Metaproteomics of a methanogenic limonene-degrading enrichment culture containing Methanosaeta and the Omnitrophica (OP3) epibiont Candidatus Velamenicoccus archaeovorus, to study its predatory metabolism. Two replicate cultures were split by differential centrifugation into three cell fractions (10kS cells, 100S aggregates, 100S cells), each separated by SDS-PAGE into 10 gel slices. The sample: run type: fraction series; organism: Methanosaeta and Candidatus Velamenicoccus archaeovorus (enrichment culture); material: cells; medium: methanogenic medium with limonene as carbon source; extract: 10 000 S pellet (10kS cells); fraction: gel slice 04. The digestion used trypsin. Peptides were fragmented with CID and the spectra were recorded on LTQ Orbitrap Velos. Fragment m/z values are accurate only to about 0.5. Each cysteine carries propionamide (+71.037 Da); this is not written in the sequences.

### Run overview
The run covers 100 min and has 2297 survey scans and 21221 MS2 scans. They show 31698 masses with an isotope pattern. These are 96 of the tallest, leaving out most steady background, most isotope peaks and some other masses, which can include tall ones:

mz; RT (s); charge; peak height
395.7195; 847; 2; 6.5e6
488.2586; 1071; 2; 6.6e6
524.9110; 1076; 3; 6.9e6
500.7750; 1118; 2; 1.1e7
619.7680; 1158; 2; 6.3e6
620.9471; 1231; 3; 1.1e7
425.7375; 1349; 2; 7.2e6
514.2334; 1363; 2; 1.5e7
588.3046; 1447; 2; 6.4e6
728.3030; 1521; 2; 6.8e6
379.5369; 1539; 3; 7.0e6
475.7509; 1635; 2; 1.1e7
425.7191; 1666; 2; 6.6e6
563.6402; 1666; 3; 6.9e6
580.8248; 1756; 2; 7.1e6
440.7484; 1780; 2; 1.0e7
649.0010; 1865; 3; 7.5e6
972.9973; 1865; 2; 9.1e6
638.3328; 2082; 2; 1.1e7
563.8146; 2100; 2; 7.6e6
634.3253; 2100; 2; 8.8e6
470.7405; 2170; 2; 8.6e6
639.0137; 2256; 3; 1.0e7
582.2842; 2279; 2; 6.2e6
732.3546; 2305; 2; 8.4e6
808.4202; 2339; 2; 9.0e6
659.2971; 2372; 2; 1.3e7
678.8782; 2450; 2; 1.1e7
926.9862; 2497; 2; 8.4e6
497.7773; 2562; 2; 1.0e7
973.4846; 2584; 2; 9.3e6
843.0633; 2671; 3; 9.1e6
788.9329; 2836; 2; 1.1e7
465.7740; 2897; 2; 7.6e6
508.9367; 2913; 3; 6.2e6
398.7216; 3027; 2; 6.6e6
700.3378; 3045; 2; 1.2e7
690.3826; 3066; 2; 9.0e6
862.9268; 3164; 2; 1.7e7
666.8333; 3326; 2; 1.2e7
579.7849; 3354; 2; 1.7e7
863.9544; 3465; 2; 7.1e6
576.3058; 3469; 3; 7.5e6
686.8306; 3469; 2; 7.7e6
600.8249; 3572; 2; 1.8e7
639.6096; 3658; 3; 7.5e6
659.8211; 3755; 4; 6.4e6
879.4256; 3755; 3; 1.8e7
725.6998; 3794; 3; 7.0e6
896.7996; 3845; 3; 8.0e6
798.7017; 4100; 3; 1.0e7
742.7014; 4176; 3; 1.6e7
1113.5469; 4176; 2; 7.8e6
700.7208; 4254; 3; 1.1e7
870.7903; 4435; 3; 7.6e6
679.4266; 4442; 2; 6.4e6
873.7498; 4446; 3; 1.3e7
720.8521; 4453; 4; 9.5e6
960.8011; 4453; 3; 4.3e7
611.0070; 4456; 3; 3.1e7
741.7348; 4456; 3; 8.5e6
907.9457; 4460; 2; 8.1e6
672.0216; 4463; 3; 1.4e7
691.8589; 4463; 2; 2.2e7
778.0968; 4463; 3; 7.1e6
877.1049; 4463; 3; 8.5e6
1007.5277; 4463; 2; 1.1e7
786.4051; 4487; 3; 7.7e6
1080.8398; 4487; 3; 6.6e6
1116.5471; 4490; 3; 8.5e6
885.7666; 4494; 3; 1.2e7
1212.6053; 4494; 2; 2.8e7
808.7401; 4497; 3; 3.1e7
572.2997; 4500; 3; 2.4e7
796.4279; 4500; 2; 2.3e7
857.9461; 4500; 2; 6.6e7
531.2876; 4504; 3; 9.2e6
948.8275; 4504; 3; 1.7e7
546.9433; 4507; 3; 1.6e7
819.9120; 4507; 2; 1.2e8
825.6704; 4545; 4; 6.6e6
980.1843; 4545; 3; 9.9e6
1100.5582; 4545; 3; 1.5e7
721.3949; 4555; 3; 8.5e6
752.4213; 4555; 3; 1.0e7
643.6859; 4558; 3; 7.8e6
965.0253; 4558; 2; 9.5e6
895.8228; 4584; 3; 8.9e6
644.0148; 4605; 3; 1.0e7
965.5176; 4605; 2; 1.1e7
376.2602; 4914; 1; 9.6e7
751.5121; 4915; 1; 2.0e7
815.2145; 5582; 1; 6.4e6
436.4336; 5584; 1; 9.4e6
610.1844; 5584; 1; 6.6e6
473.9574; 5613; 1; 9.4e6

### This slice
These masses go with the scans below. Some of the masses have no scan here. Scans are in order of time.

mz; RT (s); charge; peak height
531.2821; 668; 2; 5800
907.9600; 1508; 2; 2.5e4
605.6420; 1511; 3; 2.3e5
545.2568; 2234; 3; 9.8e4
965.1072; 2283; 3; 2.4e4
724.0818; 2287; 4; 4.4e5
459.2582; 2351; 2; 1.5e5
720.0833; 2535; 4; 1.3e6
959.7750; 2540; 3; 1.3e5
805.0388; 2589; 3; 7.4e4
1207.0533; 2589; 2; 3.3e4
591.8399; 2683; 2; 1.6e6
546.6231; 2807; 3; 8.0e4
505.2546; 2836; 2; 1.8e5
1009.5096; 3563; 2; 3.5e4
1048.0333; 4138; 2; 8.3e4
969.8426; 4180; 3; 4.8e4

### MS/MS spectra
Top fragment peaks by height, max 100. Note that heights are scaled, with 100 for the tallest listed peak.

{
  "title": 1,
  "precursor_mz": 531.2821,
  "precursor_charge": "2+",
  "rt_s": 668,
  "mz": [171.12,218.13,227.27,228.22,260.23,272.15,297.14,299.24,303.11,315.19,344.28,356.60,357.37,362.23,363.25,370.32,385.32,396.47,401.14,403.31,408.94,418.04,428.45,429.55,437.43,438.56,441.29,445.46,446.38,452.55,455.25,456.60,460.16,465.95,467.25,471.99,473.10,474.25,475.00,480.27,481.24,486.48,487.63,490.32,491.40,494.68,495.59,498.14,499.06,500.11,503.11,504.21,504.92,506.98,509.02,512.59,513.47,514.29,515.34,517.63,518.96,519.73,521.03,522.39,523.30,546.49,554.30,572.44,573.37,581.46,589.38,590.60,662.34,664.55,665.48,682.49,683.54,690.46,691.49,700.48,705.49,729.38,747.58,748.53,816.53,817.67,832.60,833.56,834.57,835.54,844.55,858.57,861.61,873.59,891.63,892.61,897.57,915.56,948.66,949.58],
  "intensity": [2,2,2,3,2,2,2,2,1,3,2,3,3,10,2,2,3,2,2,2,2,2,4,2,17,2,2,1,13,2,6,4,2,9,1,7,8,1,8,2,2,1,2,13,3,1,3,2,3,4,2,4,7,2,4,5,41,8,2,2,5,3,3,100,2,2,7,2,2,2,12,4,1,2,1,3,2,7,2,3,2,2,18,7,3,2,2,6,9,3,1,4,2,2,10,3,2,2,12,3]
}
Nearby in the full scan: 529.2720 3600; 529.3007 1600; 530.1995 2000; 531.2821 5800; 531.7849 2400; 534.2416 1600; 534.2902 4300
Rank 1: no reliable match

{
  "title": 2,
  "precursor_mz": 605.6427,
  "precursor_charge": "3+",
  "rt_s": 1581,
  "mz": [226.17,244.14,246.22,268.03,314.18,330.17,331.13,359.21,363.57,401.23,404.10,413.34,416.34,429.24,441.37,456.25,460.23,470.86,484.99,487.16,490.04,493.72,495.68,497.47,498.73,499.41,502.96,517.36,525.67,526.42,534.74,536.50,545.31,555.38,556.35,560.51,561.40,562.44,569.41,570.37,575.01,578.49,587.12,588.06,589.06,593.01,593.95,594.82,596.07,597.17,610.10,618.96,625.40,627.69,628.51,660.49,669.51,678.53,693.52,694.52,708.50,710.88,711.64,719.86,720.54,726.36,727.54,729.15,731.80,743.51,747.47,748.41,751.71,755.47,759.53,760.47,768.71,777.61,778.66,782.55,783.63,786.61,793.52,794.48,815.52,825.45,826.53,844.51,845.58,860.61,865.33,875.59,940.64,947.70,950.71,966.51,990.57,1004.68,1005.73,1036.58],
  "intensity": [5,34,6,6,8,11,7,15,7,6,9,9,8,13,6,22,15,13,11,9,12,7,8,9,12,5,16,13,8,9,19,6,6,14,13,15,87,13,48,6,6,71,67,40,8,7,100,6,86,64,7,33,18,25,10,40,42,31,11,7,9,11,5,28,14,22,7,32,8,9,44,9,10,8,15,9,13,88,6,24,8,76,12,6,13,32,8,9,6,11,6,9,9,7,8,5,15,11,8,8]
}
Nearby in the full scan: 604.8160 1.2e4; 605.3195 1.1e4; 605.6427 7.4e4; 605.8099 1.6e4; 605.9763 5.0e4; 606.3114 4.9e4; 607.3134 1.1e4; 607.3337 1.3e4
Rank 1: KGQPDVTVDQSVTTDPK (0.99)
Assigned peaks: b15-H2O^2 777.61, y5 561.40, y11^2 596.07, b15^2 786.61, b11^2 578.49, b11-H2O^2 569.41, y7 747.47, b13-H2O^2 669.51, y6 660.49, y2 244.14, b12-H2O^2 618.96, b14^2 729.15, b8 825.45, b13^2 678.53, b7 726.36, b10^2 534.74, b6 625.40, y9 990.57, y3 359.21, y4 460.23, y5 13C 562.44, b9^2 470.86, y15^2 815.52, y14^2 751.71, y8 875.59, b8^2 413.34, b7-H2O 708.50, b5 526.42, b9 940.64, y7 13C 748.41, b3 314.18, b8 13C 826.53, b7 13C 727.54, y10^2 545.31

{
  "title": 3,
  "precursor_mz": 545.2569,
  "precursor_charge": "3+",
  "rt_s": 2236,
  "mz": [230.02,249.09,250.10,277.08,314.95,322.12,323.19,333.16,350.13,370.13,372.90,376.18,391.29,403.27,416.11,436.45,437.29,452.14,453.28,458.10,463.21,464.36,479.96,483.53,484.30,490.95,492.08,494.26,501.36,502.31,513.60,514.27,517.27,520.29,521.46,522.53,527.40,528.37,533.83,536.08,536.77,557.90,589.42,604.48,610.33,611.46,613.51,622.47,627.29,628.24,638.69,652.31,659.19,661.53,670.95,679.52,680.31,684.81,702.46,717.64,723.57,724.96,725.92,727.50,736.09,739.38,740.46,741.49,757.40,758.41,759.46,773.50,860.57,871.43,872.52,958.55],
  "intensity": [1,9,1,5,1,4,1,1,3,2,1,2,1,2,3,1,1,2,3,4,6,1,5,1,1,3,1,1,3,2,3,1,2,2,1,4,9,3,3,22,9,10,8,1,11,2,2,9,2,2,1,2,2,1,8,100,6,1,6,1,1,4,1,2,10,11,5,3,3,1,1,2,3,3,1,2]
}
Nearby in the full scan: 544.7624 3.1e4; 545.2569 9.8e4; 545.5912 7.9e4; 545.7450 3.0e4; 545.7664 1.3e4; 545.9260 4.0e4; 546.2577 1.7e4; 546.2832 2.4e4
Rank 1: YLNEAQGVMHMGQR (0.99)
Assigned peaks: y12^2 679.52, y5-H2O 610.33, y10^2 557.90, y13^2 736.09, a2 249.09, y11^2 622.47, b2 277.08, y9^2 522.53, y5-H2O 13C 611.46

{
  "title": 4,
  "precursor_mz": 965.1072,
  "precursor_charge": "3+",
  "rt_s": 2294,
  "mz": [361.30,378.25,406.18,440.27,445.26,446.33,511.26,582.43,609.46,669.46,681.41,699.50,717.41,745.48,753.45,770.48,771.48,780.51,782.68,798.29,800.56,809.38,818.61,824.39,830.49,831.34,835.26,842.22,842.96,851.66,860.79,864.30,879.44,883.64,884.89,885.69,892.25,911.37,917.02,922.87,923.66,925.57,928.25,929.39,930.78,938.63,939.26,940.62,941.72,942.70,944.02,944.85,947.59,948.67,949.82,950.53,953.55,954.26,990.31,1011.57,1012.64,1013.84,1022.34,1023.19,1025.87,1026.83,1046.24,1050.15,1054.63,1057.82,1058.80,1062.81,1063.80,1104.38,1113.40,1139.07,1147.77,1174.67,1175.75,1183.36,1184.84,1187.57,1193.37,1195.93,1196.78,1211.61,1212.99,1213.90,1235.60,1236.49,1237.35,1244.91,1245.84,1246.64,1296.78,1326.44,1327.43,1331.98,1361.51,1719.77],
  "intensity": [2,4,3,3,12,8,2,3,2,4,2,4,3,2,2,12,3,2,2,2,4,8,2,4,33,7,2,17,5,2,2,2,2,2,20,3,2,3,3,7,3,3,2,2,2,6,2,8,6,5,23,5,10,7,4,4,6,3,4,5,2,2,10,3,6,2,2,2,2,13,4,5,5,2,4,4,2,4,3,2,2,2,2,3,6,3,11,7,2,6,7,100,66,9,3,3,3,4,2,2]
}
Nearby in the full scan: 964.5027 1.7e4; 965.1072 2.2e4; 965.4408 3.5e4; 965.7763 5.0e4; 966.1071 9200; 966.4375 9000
Rank 1: GANYPNYAM(+15.99)NVGHQGEYAGITSAAHAGR (0.99)
Assigned peaks: y24^2 1244.91, y24^3 830.49, y25^3 884.89, y17^2 842.22, y21^2 1057.82, y8 770.48, y20^2 1022.34, y10 940.62, y10 13C 941.72, y11 1011.57, y7 669.46, y12 1174.67, y22^2 1139.07, y6 582.43, y4 440.27, b4 406.18, b11 1211.61, y12 13C 1175.75, y8 13C 771.48, y11 13C 1012.64, y5 511.26, b7 780.51, b16 1719.77

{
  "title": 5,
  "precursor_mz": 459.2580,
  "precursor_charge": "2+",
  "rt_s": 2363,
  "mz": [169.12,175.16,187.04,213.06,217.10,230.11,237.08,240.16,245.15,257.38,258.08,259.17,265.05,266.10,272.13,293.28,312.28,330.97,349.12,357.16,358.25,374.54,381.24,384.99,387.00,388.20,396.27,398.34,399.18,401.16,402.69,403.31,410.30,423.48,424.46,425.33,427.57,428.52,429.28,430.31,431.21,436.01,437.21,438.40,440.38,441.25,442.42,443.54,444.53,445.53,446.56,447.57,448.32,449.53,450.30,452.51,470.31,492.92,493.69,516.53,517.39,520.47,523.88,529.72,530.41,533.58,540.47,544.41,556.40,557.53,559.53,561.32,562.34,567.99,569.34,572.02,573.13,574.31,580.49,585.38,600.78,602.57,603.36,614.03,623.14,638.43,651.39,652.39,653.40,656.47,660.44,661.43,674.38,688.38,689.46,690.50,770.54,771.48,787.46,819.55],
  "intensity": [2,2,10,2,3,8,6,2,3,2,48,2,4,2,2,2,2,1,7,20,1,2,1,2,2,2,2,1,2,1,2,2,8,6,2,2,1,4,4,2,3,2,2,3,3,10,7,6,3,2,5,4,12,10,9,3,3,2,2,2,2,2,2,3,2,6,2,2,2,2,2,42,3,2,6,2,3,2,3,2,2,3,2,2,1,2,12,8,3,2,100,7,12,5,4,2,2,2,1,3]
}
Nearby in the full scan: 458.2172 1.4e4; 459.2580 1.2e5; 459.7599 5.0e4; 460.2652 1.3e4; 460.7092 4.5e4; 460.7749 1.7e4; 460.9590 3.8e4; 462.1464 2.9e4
Rank 1: AWVIVSDK (0.98)
Assigned peaks: y6 660.44, b2 258.08, y5 561.32, b3 357.16, y4 448.32, a2 230.11, y6 13C 661.43, y3 349.12, b5 569.34, y4-NH3 431.21, b4 470.31, y2-NH3 245.15, y5 13C 562.34, b2-H2O 240.16, b7 771.48, b3 13C 358.25

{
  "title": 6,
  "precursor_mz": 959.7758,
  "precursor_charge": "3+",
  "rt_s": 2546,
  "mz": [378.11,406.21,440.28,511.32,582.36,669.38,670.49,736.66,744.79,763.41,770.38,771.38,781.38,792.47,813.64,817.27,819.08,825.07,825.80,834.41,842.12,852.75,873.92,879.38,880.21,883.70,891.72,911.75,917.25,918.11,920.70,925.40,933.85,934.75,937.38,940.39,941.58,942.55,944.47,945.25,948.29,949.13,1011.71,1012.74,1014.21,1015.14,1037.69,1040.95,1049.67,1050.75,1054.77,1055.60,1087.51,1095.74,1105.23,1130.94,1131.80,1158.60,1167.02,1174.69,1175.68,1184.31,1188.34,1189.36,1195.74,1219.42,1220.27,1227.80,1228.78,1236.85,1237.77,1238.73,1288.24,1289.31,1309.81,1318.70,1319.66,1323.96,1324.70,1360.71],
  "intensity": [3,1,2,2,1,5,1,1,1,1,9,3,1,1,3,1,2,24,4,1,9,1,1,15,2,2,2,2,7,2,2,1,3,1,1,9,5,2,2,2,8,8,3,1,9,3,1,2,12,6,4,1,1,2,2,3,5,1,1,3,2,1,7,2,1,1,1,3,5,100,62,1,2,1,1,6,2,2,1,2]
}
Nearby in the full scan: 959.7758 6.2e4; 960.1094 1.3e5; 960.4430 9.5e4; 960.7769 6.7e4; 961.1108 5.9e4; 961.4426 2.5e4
Against scan 4, this peptide measures about 15.99 Da lighter. The peaks in common include that scan's y5, y7, y8, y10, y11, y12 and y17^2. Moved by the same mass, divided by the ion's charge: that scan's y20^2 to 1014.21, y21^2 to 1049.67, y22^2 to 1130.94, y24^2 to 1236.85, y24^3 to 825.07.
Rank 1: GANYPNYAMNVGHQGEYAGITSAAHAGR (0.99)
Assigned peaks: y24^2 1236.85, y24^3 825.07, y25^3 879.38, y21^2 1049.67, y20^2 1014.21, y17^2 842.12, y10 940.39, y8 770.38, y19^2 948.29, y23^2 1188.34, y26^3 917.25, y10 13C 941.58, y7 669.38, b20^2 1054.77, y16^2 813.64, y22^2 1130.94, y8 13C 771.38, y12 1174.69, y11 1011.71, b17^2 933.85, y5 511.32, y18^2 891.72, y12 13C 1175.68, y11 13C 1012.74, y7 13C 670.49

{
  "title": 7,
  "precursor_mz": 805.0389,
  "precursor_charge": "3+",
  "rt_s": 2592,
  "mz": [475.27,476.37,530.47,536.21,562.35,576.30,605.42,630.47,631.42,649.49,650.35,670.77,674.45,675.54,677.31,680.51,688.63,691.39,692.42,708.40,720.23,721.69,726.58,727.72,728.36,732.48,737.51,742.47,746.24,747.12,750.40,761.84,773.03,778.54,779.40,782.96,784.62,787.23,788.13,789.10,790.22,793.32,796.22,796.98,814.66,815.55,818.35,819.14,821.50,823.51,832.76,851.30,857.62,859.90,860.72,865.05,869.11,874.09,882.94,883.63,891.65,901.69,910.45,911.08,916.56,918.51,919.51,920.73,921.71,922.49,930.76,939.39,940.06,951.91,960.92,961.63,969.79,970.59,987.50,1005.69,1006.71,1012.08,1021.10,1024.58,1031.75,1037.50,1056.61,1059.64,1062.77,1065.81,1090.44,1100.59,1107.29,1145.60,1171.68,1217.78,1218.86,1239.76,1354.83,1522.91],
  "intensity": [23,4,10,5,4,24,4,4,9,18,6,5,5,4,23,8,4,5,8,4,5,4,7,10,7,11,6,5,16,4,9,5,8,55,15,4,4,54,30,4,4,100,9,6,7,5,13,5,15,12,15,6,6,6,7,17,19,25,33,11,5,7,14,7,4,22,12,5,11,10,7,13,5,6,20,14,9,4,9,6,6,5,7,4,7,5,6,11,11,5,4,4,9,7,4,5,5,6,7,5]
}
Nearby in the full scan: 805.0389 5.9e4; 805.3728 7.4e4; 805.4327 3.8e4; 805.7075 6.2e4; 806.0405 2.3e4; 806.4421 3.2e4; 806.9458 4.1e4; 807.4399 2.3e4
Rank 1: AETAYITATDDSDPALTTTGQDR (0.99)
Assigned peaks: y7 778.54, y17^2 882.94, y17-H2O^2 874.09, y5 576.30, y4 475.27, y6 677.31, b17^2 869.11, b6 649.49, y14^2 746.24, b8 821.50, y7 13C 779.40, y16^2 832.76, b18-H2O^2 910.45, b16^2 818.35, y18^2 939.39, y16-H2O^2 823.51, y10 1059.64, b7-H2O 732.48, b21^2 1062.77, y10^2 530.47, y12^2 or b6-H2O 631.42, y21^2 1107.29, b7 750.40, y19^2 1021.10, b6 13C 650.35, y20^2 1056.61, b12 1239.76, b5 536.21, y8 891.65, b10 1037.50, y4 13C 476.37, y22^2 1171.68

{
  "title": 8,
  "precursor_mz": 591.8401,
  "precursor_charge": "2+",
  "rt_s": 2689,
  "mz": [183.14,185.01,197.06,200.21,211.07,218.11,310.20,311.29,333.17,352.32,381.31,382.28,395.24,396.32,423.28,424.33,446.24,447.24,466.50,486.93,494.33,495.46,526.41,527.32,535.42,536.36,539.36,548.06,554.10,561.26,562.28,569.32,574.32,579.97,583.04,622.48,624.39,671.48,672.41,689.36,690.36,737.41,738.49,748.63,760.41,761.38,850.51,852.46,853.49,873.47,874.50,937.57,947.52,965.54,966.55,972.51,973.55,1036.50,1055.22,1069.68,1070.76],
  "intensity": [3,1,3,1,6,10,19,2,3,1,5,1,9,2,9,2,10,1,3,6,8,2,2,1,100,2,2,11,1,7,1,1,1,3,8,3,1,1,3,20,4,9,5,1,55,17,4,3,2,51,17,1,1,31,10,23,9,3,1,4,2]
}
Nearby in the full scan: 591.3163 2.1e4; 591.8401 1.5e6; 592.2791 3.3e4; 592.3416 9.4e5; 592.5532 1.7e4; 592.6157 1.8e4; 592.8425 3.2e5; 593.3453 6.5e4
Rank 1: LPVLAQDLDAK (0.99)
Assigned peaks: y10^2 535.42, y7 760.41, y8 873.47, b9 965.54, y9 972.51, y6 689.36, b3 310.20, y8 13C 874.50, y7 13C 761.38, b9 13C 966.55, y4 446.24, y2 218.11, b4 423.28, b7 737.41, y9 13C 973.55, a4 395.24, b5 494.33, precursor-H2O^2 583.04, y5 561.26, b2 211.07, y9^2 486.93, b7 13C 738.49, y10 1069.68, y6 13C 690.36, b8 850.51, y6-NH3 672.41, b6 622.48, y3 333.17, b10 1036.50, a2 183.14, y10-H2O^2 526.41, b4 13C 424.33, b5 13C 495.46, y10 13C 1070.76, y5 13C 562.28, y4 13C 447.24

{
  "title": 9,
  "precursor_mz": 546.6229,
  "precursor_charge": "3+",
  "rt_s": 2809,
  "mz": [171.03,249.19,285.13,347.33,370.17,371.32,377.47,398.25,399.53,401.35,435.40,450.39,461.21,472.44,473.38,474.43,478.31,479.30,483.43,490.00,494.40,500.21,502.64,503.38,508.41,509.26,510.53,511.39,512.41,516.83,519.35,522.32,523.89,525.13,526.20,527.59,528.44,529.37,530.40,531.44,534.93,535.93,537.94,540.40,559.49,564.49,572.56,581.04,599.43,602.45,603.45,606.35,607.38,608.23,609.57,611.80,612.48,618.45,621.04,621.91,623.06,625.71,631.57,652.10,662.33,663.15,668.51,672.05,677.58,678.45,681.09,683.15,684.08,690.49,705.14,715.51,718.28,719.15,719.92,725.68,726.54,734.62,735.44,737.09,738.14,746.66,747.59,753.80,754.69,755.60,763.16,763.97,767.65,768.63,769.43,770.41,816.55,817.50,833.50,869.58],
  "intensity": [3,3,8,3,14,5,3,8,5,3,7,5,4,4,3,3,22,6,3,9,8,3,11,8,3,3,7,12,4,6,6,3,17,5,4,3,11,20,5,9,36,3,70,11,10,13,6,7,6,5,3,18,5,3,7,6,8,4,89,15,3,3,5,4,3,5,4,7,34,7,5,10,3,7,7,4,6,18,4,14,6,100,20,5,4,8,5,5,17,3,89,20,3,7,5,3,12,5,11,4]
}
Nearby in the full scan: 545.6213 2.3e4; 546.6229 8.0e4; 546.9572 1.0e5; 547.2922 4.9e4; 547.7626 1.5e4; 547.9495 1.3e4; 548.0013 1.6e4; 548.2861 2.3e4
Rank 1: LGNILKDDYQTVMK (0.99)
Assigned peaks: y12^2 734.62, y10^2 621.04, y13^2 763.16, y11^2 677.58, y4 478.31, y5 606.35, b7 or y13-NH3^2 754.69, y9^2 564.49, b5 511.39, y12^3 490.00, b4 398.25, b3 285.13, y4 13C 479.30, y5 13C 607.38, b8 869.58, b5 13C 512.41

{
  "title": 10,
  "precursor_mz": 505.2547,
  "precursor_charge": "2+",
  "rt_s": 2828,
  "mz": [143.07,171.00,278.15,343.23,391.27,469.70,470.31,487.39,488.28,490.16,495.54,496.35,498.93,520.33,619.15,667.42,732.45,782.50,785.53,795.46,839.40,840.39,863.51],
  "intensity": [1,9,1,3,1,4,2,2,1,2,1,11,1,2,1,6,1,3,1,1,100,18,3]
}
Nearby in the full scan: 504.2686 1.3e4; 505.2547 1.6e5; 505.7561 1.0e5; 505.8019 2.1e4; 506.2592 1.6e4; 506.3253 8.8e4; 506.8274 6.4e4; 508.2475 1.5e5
Rank 1: AVGDFELMK (0.99)
Assigned peaks: y7 839.40, y7 13C 840.39, precursor-H2O^2 496.35, b2 171.00, y5 667.42, y8^2 469.70, y6 782.50, b8 863.51, b4 343.23, y3 391.27, y2 278.15

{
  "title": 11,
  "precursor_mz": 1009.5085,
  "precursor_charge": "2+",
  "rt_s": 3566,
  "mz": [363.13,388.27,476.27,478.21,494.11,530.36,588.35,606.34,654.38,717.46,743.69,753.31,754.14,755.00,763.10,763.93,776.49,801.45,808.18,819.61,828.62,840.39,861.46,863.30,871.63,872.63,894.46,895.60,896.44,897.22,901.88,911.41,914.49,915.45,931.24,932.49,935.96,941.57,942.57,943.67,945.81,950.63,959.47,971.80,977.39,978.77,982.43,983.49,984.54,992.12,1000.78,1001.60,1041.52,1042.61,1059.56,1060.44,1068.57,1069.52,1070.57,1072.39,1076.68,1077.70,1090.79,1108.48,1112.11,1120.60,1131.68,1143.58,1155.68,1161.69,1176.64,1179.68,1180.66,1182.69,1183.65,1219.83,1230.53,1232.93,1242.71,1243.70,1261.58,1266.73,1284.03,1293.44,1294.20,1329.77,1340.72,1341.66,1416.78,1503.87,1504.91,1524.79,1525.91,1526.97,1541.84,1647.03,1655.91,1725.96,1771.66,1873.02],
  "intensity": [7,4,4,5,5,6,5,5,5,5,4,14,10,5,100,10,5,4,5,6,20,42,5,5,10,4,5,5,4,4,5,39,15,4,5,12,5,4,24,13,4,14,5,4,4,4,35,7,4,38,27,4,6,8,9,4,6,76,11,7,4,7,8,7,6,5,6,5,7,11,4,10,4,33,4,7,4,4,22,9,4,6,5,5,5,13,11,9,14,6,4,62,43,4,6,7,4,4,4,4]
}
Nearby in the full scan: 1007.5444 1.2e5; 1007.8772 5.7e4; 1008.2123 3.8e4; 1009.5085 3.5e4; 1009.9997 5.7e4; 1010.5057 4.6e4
Rank 1: QSFMPGGASNVANNLAALGAK (0.99)
Assigned peaks: y17^2 763.10, y17 1524.79, y17 13C 1525.91, precursor-H2O^2 1000.78, y10 942.57, y13 1242.71, y18^2 828.62, y10 13C 943.67, y9 871.63, y13 13C 1243.70, b11-NH3 1059.56, y12 1155.68, b3 363.13, y11 1041.52, b16-H2O 1541.84, y6 530.36, b10-H2O 959.47, b9 863.30, b8 776.49, b4 494.11, b11 1076.68, b10 977.39, b13 1261.58, b18-H2O 1725.96, y18 1655.91, b11-NH3 13C 1060.44, y9 13C 872.63, y20-NH3 1873.02, y4 388.27, b4-H2O 476.27

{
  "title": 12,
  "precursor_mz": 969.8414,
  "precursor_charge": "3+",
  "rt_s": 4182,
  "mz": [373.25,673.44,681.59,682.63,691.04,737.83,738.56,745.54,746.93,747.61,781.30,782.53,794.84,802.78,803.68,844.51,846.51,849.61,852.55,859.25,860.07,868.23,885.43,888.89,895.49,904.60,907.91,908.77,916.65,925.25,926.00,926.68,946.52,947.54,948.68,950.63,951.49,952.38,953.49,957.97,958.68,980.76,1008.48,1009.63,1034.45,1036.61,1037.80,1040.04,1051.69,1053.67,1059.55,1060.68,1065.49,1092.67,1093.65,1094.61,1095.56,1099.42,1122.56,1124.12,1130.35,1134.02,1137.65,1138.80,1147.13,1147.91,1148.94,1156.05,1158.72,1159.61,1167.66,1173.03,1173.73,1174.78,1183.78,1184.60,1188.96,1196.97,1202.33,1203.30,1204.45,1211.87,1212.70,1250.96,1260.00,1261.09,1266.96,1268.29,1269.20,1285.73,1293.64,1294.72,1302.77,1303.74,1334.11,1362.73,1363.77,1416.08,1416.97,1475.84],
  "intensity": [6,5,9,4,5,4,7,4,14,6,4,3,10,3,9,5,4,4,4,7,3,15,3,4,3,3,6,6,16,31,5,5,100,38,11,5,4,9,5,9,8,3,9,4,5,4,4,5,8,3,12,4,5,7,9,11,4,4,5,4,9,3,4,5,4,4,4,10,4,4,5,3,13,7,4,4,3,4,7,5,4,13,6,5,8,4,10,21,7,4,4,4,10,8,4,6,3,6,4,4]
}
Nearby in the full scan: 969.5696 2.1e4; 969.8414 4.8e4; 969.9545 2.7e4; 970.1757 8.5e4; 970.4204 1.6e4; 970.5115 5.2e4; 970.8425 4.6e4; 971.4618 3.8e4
Rank 1: QLENIGNRPDIEIIENIPYAELPEK (0.99)
Assigned peaks: y8 946.52, y8 13C 947.54, b16^2 925.25, b22^2 1268.29, b15^2 868.23, b13^2 746.93, y10 1173.73, b21^2 1211.87, y9 1059.55, y20^2 1156.05, b14-H2O^2 or b14-NH3^2 794.84, y11 1302.77, b12-H2O^2 681.59, b14^2 803.68, y11 13C 1303.74, y10 13C 1174.78, y3 373.25, y7 849.61, y9 13C 1060.68, b10 1137.65

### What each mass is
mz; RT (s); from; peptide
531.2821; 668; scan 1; unlabelled
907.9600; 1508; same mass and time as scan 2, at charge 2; KGQPDVTVDQSVTTDPK
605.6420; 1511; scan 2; KGQPDVTVDQSVTTDPK
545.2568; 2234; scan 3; YLNEAQGVMHMGQR
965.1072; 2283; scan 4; GANYPNYAM(+15.99)NVGHQGEYAGITSAAHAGR
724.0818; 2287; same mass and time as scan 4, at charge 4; GANYPNYAM(+15.99)NVGHQGEYAGITSAAHAGR
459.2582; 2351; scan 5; AWVIVSDK
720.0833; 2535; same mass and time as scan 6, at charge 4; GANYPNYAMNVGHQGEYAGITSAAHAGR
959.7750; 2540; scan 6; GANYPNYAMNVGHQGEYAGITSAAHAGR
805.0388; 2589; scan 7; AETAYITATDDSDPALTTTGQDR
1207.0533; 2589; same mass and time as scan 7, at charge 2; AETAYITATDDSDPALTTTGQDR
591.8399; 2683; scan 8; LPVLAQDLDAK
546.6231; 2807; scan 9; LGNILKDDYQTVMK
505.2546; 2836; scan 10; AVGDFELMK
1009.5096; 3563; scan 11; QSFMPGGASNVANNLAALGAK
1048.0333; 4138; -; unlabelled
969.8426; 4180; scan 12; QLENIGNRPDIEIIENIPYAELPEK